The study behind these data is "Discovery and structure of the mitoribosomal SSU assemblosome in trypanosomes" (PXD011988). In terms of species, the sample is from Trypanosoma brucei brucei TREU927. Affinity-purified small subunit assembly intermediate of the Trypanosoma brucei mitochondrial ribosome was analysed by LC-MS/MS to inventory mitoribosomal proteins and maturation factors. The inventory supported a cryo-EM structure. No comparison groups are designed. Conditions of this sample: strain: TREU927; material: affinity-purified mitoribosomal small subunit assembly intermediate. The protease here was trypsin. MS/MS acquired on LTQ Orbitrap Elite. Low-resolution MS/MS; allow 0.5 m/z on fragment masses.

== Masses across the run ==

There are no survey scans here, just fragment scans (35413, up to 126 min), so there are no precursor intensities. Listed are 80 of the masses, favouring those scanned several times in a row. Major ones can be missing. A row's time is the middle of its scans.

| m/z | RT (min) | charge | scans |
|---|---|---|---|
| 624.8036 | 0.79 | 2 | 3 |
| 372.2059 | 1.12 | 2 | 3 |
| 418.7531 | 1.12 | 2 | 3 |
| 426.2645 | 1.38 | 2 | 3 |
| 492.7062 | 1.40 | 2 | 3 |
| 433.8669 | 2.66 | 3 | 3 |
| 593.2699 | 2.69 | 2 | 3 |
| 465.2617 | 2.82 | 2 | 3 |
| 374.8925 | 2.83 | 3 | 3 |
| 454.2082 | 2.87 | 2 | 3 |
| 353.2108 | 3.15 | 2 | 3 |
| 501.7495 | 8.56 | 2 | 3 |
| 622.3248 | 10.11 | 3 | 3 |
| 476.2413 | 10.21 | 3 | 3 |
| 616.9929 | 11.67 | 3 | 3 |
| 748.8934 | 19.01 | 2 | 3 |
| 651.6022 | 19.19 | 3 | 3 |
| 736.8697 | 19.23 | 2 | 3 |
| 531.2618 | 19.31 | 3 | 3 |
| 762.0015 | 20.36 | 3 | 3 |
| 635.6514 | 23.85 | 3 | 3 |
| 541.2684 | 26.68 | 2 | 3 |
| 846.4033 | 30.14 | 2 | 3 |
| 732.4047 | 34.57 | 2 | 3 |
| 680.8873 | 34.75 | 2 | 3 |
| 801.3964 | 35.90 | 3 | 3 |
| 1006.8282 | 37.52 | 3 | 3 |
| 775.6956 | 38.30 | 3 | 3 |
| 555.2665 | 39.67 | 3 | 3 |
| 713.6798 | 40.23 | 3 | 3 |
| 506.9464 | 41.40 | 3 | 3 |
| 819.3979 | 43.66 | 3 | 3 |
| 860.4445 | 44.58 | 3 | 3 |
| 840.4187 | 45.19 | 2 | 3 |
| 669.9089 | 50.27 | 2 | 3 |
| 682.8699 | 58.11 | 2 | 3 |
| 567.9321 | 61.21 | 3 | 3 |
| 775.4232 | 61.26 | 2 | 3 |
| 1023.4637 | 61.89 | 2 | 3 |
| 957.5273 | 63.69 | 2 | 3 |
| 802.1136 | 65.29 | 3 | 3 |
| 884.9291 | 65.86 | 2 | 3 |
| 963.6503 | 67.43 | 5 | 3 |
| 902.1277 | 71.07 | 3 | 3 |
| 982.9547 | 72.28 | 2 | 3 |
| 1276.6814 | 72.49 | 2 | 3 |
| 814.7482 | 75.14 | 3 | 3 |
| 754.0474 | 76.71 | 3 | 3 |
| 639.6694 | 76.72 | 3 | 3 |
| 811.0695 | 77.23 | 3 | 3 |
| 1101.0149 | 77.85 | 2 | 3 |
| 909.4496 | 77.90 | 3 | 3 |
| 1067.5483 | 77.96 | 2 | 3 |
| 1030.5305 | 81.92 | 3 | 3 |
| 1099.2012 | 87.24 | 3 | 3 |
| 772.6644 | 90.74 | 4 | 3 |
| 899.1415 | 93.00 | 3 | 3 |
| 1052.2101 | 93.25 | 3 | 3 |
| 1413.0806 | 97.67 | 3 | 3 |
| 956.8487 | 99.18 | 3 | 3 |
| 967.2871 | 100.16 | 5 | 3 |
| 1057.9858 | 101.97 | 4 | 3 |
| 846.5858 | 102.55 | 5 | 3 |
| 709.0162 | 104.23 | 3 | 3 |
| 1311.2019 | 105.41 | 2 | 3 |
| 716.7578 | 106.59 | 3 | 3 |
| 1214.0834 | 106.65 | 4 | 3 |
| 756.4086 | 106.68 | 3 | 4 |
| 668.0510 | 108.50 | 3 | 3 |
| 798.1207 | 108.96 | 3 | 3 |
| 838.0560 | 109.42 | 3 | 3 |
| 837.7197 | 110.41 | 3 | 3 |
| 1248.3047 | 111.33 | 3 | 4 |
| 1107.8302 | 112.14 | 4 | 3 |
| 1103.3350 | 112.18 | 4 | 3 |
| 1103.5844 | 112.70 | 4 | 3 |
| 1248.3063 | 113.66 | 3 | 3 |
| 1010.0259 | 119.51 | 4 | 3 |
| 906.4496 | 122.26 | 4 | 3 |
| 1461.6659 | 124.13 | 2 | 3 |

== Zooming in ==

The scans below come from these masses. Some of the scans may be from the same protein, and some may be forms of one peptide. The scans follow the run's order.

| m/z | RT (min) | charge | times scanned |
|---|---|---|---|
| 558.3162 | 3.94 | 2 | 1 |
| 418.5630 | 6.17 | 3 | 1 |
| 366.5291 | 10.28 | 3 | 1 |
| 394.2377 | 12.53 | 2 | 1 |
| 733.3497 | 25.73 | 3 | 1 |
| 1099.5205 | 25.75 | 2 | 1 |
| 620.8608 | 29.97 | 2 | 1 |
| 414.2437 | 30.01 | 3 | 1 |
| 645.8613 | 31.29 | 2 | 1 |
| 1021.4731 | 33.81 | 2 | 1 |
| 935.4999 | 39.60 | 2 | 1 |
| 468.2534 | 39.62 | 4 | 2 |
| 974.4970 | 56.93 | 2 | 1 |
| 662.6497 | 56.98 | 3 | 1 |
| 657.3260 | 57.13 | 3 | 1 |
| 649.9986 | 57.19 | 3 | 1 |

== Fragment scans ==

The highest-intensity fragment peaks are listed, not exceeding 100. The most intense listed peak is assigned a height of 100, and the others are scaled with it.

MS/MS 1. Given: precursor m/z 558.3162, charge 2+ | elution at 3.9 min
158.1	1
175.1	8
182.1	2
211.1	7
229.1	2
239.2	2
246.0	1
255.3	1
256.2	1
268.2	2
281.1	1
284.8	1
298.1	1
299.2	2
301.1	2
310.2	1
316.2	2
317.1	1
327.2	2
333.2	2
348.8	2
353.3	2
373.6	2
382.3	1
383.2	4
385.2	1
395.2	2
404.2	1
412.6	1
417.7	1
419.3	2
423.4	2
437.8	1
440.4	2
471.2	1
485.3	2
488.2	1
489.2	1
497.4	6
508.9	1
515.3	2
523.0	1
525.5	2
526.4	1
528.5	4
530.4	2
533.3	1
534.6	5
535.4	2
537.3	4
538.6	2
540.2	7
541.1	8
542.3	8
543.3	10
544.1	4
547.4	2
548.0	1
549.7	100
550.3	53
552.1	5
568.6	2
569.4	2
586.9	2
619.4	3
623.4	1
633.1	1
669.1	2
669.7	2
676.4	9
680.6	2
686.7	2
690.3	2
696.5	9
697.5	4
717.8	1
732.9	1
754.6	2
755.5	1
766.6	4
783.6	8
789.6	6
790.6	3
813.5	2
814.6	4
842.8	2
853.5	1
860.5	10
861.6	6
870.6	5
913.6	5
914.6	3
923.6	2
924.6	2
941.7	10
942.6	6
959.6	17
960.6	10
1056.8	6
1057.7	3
Fragment matches:
175.1  y1
333.2  y3
395.2  y8^2+
423.4  b4-NH3
440.4  b4
497.4  b5
530.4  y5-H2O
549.7  prec-H2O^2+
568.6  b6
619.4  y6
676.4  y7
696.5  b7
697.5  b7 13C
783.6  b8
789.6  y8
790.6  y8 13C
860.5  y9
861.6  y9 13C
870.6  b9
913.6  a10
941.7  b10
959.6  y10
960.6  y10 13C
Candidate: RVALGAQSSAR
Match confidence: near certain

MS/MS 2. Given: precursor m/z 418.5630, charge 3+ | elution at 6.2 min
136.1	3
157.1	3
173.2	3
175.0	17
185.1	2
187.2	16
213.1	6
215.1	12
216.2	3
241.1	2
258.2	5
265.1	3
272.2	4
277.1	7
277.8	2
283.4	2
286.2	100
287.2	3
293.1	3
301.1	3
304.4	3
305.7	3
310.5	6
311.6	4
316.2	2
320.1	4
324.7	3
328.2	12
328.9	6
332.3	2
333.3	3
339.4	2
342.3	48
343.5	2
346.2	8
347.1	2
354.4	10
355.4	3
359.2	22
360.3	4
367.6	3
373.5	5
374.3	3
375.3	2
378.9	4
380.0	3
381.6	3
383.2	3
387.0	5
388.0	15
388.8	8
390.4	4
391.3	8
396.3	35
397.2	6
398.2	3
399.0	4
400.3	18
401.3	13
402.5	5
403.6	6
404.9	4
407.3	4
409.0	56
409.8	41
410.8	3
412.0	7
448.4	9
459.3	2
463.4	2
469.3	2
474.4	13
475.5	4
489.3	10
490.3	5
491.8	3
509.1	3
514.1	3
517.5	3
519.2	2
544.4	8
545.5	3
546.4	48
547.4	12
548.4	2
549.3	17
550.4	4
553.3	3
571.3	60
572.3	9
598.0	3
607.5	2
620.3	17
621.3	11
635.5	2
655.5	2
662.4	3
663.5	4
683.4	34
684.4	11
Fragment matches:
136.1  imm Y
175.0  y1
272.2  y2
286.2  y5^2+
342.3  b5^2+
359.2  y3
360.3  y3 13C
383.2  b3
448.4  b7^2+
474.4  y4
475.5  y4 13C
546.4  b4
547.4  b4 13C
549.3  y9^2+
571.3  y5
572.3  y5 13C
683.4  b5
684.4  b5 13C
Candidate: RLLYHPDSPR
Match confidence: near certain

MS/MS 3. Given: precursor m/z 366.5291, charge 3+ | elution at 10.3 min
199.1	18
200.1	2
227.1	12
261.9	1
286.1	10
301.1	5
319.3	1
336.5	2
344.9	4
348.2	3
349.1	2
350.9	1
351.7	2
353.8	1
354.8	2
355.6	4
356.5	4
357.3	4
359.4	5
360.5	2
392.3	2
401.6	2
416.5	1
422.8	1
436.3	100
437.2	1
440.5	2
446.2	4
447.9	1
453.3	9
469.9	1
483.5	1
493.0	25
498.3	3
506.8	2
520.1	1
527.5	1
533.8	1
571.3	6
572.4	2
Relative to scan 2, the neutral mass is about 156.10 Da lighter. The peaks in common include that scan's y3, y5 and y5^2+. Moved by the same mass: scan 2's b3 to 227.1 (b2 here).
Fragment matches:
199.1  a2
227.1  b2
286.1  y5^2+
354.8  y6^2+
359.4  y3
436.3  y7^2+
453.3  b8-H2O^2+
493.0  y8^2+
571.3  y5
572.4  y5 13C
Candidate: LLYHPDSPR
Match confidence: near certain

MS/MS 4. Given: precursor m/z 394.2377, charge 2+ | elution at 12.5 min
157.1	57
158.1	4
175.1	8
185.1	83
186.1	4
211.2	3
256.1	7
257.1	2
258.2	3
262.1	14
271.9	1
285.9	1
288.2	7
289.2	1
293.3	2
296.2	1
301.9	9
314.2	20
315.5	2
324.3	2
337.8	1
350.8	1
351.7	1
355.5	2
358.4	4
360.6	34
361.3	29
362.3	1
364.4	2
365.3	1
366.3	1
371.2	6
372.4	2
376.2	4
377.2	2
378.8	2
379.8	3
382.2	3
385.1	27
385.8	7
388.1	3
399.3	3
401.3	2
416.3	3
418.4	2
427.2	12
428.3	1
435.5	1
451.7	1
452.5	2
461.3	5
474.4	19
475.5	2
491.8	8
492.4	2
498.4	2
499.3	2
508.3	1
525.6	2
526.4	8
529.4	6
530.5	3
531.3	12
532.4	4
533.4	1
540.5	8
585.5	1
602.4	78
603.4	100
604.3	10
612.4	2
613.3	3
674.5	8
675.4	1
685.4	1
Fragment matches:
157.1  a2 or y1-H2O
175.1  y1
185.1  b2
262.1  y2
314.2  b3
361.3  y3
362.3  y3 13C
385.1  prec-H2O^2+
427.2  b4
428.3  b4 13C
474.4  y4
475.5  y4 13C
526.4  b5
603.4  y5
604.3  y5 13C
613.3  b6
674.5  y6
675.4  y6 13C
Candidate: LAELVSR
Match confidence: near certain

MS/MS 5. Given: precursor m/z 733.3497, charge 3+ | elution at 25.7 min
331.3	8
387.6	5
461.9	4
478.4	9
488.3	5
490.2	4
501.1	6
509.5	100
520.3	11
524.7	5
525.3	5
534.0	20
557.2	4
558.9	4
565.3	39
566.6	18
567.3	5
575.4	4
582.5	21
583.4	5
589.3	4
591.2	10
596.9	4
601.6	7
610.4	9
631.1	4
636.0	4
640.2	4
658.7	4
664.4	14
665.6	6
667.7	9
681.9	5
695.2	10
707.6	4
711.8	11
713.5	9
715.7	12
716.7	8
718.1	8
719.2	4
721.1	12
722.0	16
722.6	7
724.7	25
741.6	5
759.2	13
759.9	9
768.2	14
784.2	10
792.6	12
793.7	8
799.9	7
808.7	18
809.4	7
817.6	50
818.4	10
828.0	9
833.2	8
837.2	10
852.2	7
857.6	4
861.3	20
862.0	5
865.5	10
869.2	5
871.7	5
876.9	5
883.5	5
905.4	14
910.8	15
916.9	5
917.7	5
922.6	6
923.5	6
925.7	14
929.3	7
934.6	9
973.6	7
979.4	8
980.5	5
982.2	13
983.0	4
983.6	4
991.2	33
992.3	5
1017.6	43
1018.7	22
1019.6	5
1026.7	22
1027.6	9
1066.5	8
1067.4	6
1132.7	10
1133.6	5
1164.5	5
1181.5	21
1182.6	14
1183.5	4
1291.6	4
Fragment matches:
331.3  y3
478.4  y4
490.2  b8^2+
509.5  y9^2+
520.3  b4
534.0  b9^2+
565.3  y5
582.5  b10-H2O^2+
589.3  b5-H2O
591.2  b10^2+
610.4  y11^2+
664.4  y6
665.6  y6 13C
667.7  y12^2+
768.2  b13^2+
792.6  y7
793.7  y7 13C
817.6  b14^2+
861.3  b15^2+
865.5  b7
934.6  b16^2+
979.4  b8
980.5  b8 13C
982.2  b17-H2O^2+
991.2  b17^2+
1017.6  y9
1018.7  y9 13C
1026.7  b18^2+
1066.5  b9
1067.4  b9 13C
1132.7  y10
1133.6  y10 13C
1164.5  b10-NH3
1181.5  b10
1182.6  b10 13C
Candidate: RYEASEENSDPQQVSFLAK
Match confidence: near certain

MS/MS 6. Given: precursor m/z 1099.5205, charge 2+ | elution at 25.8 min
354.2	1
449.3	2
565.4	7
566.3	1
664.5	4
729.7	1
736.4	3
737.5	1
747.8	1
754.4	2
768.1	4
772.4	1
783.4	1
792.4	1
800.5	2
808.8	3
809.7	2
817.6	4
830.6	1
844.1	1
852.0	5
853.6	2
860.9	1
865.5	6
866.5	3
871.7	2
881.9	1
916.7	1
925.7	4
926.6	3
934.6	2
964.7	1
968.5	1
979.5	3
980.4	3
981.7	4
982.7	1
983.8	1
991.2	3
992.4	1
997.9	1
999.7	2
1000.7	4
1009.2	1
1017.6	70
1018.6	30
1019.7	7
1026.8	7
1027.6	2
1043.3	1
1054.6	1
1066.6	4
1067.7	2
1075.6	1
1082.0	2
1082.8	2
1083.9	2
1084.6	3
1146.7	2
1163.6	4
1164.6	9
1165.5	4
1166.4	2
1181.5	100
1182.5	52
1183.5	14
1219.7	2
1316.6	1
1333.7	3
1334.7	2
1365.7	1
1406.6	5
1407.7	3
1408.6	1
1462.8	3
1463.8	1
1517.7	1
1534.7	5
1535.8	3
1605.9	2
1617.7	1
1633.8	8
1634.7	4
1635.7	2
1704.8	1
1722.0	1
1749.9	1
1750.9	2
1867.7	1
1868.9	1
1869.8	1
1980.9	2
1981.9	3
The same neutral mass as scan 5, at another charge and at about the same time. The peaks in common include that scan's b7, b8, b9, b10, b14^2+, y5, y6 and y9.
Fragment matches:
449.3  b3
565.4  y5
566.3  y5 13C
664.5  y6
736.4  b6
737.5  b6 13C
817.6  b14^2+
865.5  b7
866.5  b7 13C
979.5  b8
1000.7  y9-NH3
1017.6  y9
1018.6  y9 13C
1066.6  b9
1067.7  b9 13C
1163.6  b10-H2O
1164.6  b10-NH3
1165.5  b10-NH3 13C
1181.5  b10
1182.5  b10 13C
1219.7  y11
1333.7  y12
1334.7  y12 13C
1406.6  b12
1407.7  b12 13C
1462.8  y13
1463.8  y13 13C
1534.7  b13
1535.8  b13 13C
1633.8  b14
1634.7  b14 13C
1980.9  b17
1981.9  b17 13C
Candidate: RYEASEENSDPQQVSFLAK
Match confidence: near certain

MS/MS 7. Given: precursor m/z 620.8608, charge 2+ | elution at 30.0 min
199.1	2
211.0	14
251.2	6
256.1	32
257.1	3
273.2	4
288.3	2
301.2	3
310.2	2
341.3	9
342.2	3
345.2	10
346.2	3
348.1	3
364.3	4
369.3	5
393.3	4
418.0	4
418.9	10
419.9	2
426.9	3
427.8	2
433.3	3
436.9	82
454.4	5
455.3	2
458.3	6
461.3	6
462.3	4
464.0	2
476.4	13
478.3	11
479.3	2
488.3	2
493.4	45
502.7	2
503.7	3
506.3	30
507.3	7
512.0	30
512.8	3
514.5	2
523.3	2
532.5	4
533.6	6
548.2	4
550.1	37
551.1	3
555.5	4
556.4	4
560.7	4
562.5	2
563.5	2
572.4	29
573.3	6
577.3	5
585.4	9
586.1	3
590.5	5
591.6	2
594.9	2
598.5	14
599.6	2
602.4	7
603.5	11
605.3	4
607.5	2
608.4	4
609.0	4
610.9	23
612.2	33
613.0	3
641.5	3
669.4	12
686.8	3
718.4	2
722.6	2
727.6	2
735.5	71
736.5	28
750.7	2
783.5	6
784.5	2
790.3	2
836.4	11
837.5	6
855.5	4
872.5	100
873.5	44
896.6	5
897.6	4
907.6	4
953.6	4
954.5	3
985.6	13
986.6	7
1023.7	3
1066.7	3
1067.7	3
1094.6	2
Fragment matches:
256.1  b3
288.3  y2
341.3  a4
345.2  y3
369.3  b4
436.9  y7^2+
458.3  y4
478.3  a5
488.3  b5-H2O
493.4  y8^2+
506.3  b5
507.3  b5 13C
550.1  y9^2+
572.4  y5
573.3  y5 13C
585.4  y10^2+
612.2  prec-H2O^2+
669.4  b6
718.4  y6-NH3
735.5  y6
736.5  y6 13C
783.5  b7
784.5  b7 13C
855.5  y7-NH3
872.5  y7
873.5  y7 13C
896.6  b8
897.6  b8 13C
953.6  b9
954.5  b9 13C
985.6  y8
986.6  y8 13C
1066.7  b10
Candidate: AALIHYNLGIR
Match confidence: near certain

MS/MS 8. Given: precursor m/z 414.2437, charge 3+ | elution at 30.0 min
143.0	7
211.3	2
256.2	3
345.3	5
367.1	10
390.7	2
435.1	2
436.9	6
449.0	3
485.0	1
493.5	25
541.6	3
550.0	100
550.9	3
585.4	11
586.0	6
The same neutral mass as scan 7, at another charge and at about the same time. The peaks in common include scan 7's b3, y3, y7^2+, y8^2+, y9^2+ and y10^2+.
Fragment matches:
143.0  b2
256.2  b3
345.3  y3
367.1  y9^3+
436.9  y7^2+
449.0  b8^2+
493.5  y8^2+
550.0  y9^2+
585.4  y10^2+
Candidate: AALIHYNLGIR
Match confidence: near certain

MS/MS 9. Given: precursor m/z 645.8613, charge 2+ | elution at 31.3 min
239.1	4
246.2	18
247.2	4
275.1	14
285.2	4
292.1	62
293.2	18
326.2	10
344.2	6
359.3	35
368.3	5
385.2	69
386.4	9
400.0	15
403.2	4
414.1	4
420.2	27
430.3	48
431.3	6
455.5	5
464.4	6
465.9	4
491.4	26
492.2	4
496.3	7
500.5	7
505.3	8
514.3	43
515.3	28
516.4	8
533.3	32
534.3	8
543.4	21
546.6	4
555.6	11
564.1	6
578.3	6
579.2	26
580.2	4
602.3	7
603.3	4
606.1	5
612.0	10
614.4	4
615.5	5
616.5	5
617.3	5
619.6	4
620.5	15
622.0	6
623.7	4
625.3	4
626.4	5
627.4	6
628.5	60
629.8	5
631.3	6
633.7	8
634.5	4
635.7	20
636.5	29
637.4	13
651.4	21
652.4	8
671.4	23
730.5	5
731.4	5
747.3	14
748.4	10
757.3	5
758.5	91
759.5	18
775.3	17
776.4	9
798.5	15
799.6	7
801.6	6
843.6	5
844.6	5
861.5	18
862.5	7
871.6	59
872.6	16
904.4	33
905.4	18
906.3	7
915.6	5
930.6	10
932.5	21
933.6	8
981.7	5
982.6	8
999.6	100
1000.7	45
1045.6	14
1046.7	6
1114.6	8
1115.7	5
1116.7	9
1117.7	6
Fragment matches:
246.2  y2
275.1  b2-NH3
292.1  b2
359.3  y3
403.2  b3-NH3
420.2  b3
430.3  y4
431.3  y4 13C
505.3  a4
533.3  b4
534.3  b4 13C
543.4  y5
602.3  b5-H2O
620.5  b5
671.4  y6
758.5  y7
759.5  y7 13C
861.5  b7
862.5  b7 13C
871.6  y8
872.6  y8 13C
932.5  b8
933.6  b8 13C
981.7  y9-H2O
982.6  y9-NH3
999.6  y9
1000.7  y9 13C
1045.6  b9
1046.7  b9 13C
1116.7  b10
1117.7  b10 13C
Candidate: YQQLSQIALAR
Match confidence: near certain

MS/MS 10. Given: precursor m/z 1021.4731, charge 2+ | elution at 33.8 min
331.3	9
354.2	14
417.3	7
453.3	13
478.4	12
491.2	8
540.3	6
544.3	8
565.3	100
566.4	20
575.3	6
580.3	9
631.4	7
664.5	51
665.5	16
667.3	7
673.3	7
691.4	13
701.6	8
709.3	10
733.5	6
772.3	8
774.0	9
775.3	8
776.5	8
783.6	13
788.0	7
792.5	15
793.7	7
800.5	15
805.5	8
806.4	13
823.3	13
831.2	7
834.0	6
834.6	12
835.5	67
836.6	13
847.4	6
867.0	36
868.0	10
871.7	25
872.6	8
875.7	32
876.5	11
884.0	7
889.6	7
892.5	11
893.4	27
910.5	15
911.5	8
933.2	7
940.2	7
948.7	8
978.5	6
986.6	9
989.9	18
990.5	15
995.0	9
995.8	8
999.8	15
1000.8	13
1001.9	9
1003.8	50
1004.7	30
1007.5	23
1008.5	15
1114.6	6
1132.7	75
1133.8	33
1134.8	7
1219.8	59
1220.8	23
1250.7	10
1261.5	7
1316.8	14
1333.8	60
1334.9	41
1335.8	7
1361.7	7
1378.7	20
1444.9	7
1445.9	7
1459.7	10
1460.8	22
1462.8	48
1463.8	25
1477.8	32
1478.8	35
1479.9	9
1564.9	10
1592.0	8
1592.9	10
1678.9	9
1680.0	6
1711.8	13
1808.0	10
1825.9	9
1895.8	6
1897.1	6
Against scan 6, the neutral mass is about 156.09 Da lighter. Shared peaks include scan 6's y5, y6, y11, y12 and y13. Shifted by that mass: that scan's b6 to 580.3 (b5 here), b7 to 709.3 (b6 here), b8 to 823.3 (b7 here), b9 to 910.5 (b8 here), b12 to 1250.7 (b11 here).
Fragment matches:
331.3  y3
478.4  y4
565.3  y5
566.4  y5 13C
580.3  b5
664.5  y6
665.5  y6 13C
667.3  y12^2+
691.4  b6-H2O
709.3  b6
792.5  y7
793.7  y7 13C
805.5  b7-H2O
806.4  b7-NH3
823.3  b7
875.7  y16^2+
892.5  b8-H2O
893.4  b8-NH3
910.5  b8
911.5  b8 13C
940.2  y17^2+
1007.5  b9-H2O
1114.6  y10-H2O
1132.7  y10
1133.8  y10 13C
1219.8  y11
1220.8  y11 13C
1250.7  b11
1316.8  y12-NH3
1333.8  y12
1334.9  y12 13C
1361.7  b12-NH3
1378.7  b12
1444.9  y13-H2O
1445.9  y13-NH3
1459.7  b13-H2O
1460.8  b13-NH3
1462.8  y13
1463.8  y13 13C
1477.8  b13
1478.8  b13 13C
1564.9  b14
1592.0  y14
1592.9  y14 13C
1678.9  y15
1680.0  y15 13C
1711.8  b15
1895.8  b17
Candidate: YEASEENSDPQQVSFLAK
Match confidence: near certain

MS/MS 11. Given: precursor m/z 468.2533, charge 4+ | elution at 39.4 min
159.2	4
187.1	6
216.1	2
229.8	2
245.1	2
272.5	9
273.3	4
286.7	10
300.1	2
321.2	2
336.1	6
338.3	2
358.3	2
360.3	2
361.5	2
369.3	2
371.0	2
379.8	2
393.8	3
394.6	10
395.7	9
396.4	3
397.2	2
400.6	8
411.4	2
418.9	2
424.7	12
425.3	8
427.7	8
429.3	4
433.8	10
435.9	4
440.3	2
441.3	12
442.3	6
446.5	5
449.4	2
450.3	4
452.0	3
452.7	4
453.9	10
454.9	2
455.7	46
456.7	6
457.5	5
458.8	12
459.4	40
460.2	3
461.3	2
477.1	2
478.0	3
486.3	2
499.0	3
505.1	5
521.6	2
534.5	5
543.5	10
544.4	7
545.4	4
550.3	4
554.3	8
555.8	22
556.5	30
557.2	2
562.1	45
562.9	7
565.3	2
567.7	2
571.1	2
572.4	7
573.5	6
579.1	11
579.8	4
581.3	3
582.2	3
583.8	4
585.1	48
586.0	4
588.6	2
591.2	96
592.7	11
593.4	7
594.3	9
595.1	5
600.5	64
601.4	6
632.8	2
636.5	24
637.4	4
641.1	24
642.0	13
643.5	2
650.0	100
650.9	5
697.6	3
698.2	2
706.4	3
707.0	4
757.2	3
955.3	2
Fragment matches:
159.2  a2
187.1  b2
216.1  a3
433.8  y11^3+
441.3  b5-H2O
459.4  b5
543.5  y9^2+
554.3  b6-H2O
562.1  y15^3+
572.4  b6
591.2  y16^3+
600.5  y10^2+
650.0  y11^2+
Candidate: VSGNTLVNDLVHHLSHK
Match confidence: near certain

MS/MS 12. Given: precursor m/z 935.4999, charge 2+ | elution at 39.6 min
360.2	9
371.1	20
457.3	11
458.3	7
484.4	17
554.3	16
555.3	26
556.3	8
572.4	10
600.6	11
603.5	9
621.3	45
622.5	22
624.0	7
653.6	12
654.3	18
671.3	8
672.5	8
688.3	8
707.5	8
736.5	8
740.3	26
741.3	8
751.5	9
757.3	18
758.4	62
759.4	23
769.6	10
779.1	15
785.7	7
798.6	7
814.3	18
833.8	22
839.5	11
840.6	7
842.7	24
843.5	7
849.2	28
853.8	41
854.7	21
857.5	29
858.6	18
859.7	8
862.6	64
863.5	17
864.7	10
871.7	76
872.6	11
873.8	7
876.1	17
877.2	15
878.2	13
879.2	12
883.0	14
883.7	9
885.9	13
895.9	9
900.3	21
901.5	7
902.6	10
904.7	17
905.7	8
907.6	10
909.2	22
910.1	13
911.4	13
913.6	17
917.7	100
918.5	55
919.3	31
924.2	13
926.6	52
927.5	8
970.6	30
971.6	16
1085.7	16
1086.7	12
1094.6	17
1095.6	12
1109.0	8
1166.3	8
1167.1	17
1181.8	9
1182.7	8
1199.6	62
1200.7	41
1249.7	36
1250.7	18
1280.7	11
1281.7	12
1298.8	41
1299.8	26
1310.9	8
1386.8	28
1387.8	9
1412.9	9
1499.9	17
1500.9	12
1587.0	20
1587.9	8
Fragment matches:
371.1  y3
484.4  y4
554.3  b6-H2O
555.3  b6-NH3
556.3  b6-NH3 13C
572.4  b6
600.6  y10^2+
621.3  y5
622.5  y5 13C
654.3  b7-NH3
671.3  b7
758.4  y6
759.4  y6 13C
839.5  y7-H2O
840.6  y7-H2O 13C
857.5  y7
858.6  y7 13C
862.6  b16^2+
926.6  prec-H2O^2+
970.6  y8
971.6  y8 13C
1085.7  y9
1086.7  y9 13C
1094.6  b11-H2O
1199.6  y10
1200.7  y10 13C
1249.7  b12
1250.7  b12 13C
1280.7  y11-H2O
1281.7  y11-NH3
1298.8  y11
1299.8  y11 13C
1386.8  b13
1387.8  b13 13C
1499.9  b14
1500.9  b14 13C
1587.0  b15
1587.9  b15 13C
Candidate: VSGNTLVNDLVHHLSHK
Match confidence: near certain

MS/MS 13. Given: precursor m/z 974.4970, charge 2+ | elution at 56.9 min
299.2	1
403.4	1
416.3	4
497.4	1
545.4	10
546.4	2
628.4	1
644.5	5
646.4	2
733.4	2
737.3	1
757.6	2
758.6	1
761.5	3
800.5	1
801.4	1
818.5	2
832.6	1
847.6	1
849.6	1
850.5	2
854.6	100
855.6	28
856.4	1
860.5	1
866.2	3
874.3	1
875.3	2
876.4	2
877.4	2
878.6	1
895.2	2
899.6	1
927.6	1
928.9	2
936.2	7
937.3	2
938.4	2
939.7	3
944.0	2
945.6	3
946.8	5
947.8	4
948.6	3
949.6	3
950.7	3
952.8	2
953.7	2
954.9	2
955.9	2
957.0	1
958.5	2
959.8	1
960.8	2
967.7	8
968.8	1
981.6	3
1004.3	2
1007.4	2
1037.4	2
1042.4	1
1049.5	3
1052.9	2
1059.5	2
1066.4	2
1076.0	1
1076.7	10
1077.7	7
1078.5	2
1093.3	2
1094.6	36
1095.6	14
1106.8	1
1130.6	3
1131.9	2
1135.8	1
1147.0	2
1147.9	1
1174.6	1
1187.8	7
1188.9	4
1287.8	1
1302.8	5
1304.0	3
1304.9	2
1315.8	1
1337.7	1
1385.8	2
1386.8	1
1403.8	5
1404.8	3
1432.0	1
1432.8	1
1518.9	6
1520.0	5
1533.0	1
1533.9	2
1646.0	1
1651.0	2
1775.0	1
Fragment matches:
416.3  y3
545.4  y4
546.4  y4 13C
644.5  y5
757.6  y6
758.6  y6 13C
761.5  b7
854.6  y7
855.6  y7 13C
949.6  y8-H2O
967.7  y8
968.8  y8 13C
981.6  b9
1076.7  b10-H2O
1094.6  b10
1095.6  b10 13C
1130.6  y9
1187.8  y10
1188.9  y10 13C
1302.8  y11
1403.8  b13
1404.8  b13 13C
1518.9  y13
1520.0  y13 13C
Candidate: AQVMSEDGYIPLVELQR
Match confidence: near certain

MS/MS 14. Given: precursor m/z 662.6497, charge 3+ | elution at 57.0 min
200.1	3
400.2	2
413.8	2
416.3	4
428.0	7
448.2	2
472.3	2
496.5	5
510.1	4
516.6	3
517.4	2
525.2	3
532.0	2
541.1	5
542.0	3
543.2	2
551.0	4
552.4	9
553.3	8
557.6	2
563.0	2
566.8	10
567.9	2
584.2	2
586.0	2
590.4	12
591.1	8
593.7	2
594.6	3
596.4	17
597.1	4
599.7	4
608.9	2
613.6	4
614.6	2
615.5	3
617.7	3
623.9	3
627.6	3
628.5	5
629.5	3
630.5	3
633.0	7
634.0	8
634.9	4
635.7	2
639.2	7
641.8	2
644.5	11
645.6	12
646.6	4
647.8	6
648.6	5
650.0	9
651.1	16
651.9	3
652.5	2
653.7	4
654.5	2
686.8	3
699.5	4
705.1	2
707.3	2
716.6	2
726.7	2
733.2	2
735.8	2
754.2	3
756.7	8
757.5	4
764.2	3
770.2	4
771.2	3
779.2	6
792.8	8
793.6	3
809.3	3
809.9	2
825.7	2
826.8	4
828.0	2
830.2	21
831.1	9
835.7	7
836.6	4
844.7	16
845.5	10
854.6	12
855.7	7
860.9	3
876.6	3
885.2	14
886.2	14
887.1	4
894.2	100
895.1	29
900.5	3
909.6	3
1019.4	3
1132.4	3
Against scan 13, the neutral mass is about 37.95 Da heavier. The peaks in common include that scan's y3, y5 and y7. Shifted by that mass: scan 13's b9 to 1019.4, b10 to 1132.4.
Fragment matches:
200.1  b2
416.3  y3
566.8  b10^2+
644.5  y5
844.7  y14^2+
854.6  y7
855.7  y7 13C
894.2  y15^2+
1019.4  b9
1132.4  b10
Candidate: AQVMSEDGYIPLVELQR with a calcium ion in place of two protons (+37.947 Da); the site is not settled
Match confidence: very likely

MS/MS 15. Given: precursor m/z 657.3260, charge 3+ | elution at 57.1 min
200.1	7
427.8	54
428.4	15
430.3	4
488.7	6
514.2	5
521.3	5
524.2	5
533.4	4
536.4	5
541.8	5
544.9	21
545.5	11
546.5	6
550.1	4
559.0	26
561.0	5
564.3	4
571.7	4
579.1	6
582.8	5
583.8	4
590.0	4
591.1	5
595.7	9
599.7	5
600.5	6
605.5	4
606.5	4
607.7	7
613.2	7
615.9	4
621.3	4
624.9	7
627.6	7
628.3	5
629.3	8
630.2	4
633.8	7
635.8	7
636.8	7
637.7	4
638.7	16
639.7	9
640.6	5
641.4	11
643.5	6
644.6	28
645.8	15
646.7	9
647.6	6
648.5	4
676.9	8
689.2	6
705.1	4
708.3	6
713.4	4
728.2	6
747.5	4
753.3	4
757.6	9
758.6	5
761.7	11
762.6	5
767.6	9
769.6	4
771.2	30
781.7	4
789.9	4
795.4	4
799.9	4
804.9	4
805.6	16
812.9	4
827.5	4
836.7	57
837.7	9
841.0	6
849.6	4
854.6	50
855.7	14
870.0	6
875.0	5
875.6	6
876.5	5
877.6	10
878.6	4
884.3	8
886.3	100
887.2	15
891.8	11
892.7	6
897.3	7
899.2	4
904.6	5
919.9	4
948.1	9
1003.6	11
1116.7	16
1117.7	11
Relative to scan 13, this peptide measures about 21.98 Da heavier. Shared peaks include that scan's y4, y5, y6 and y7. Moved by the same mass: scan 13's b9 to 1003.6, b10 to 1116.7.
Fragment matches:
427.8  y7^2+
430.3  b4
545.5  y4
559.0  b10^2+
644.6  y5
757.6  y6
758.6  y6 13C
771.2  y13^2+
836.7  y14^2+
854.6  y7
855.7  y7 13C
886.3  y15^2+
1003.6  b9
1116.7  b10
1117.7  b10 13C
Candidate: AQVMSEDGYIPLVELQR and a sodium ion in place of a proton (+21.982 Da), position not fixed by the fragments
Match confidence: very likely

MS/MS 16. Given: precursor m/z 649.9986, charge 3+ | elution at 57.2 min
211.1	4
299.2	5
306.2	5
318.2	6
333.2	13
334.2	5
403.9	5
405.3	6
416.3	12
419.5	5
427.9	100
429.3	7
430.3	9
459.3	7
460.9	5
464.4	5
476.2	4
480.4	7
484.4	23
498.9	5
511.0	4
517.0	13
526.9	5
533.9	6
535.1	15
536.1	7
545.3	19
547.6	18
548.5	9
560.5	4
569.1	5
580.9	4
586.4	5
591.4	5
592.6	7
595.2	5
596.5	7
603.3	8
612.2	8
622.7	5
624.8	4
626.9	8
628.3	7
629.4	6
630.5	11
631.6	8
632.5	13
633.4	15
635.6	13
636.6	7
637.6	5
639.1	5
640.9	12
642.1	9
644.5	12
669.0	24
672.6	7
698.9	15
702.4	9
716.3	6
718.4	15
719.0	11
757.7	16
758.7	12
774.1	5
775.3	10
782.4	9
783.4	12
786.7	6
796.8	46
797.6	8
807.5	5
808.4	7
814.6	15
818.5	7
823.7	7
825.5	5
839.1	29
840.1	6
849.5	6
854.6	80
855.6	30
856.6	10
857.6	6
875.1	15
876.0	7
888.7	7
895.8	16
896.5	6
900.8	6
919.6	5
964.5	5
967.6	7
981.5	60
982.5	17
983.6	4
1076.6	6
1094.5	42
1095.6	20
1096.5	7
The same neutral mass as scan 13, in a different charge state and at about the same time. The peaks in common include that scan's b9, b10, y3, y4, y5, y7 and y8.
Fragment matches:
299.2  b3
416.3  y3
427.9  y7^2+
430.3  b4
484.4  y8^2+
545.3  y4
628.3  b6-H2O
644.5  y5
702.4  b13^2+
757.7  y6 or b14-H2O^2+
814.6  b15-H2O^2+
818.5  b8
825.5  y14^2+
854.6  y7
855.6  y7 13C
875.1  y15^2+
967.6  y8
981.5  b9
982.5  b9 13C
1094.5  b10
1095.6  b10 13C
Candidate: AQVMSEDGYIPLVELQR
Match confidence: near certain

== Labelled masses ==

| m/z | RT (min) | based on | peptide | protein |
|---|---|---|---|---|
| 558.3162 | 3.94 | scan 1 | RVALGAQSSAR | Uncharacterized protein (Q38E61) |
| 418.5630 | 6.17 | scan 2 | RLLYHPDSPR | Uncharacterized protein (Q38E61) |
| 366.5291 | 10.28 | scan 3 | LLYHPDSPR | Uncharacterized protein (Q38E61) |
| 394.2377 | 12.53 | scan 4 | LAELVSR | Uncharacterized protein (Q38E61) |
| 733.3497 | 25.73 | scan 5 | RYEASEENSDPQQVSFLAK | Uncharacterized protein (Q38E61) |
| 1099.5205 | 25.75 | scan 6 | RYEASEENSDPQQVSFLAK | Uncharacterized protein (Q38E61) |
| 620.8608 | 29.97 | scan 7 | AALIHYNLGIR | Uncharacterized protein (Q38E61) |
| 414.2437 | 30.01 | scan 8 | AALIHYNLGIR | Uncharacterized protein (Q38E61) |
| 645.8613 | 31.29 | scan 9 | YQQLSQIALAR | Uncharacterized protein (Q38E61) |
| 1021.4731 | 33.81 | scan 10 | YEASEENSDPQQVSFLAK | Uncharacterized protein (Q38E61) |
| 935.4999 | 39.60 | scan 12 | VSGNTLVNDLVHHLSHK | Uncharacterized protein (Q38E61) |
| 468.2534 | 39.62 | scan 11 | VSGNTLVNDLVHHLSHK | Uncharacterized protein (Q38E61) |
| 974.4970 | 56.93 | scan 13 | AQVMSEDGYIPLVELQR | Uncharacterized protein (Q38E61) |
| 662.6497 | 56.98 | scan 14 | AQVMSEDGYIPLVELQR with a calcium ion in place of two protons (+37.947 Da) (unlocalised) | Uncharacterized protein (Q38E61) |
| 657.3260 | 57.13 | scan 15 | AQVMSEDGYIPLVELQR with a sodium ion in place of a proton (+21.982 Da) (unlocalised) | Uncharacterized protein (Q38E61) |
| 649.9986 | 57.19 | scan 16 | AQVMSEDGYIPLVELQR | Uncharacterized protein (Q38E61) |

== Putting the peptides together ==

- Scans 1, 2, 3, 4, 5, 6, 7, 8, 9, 10, 11, 12, 13, 14, 15 and 16: 10 peptides of Uncharacterized protein (Tb09.211.0950, Q38E61). These scans cover residues 411-440, 443-469, 477-487, 494-511 and 519-535 of its 966 residues.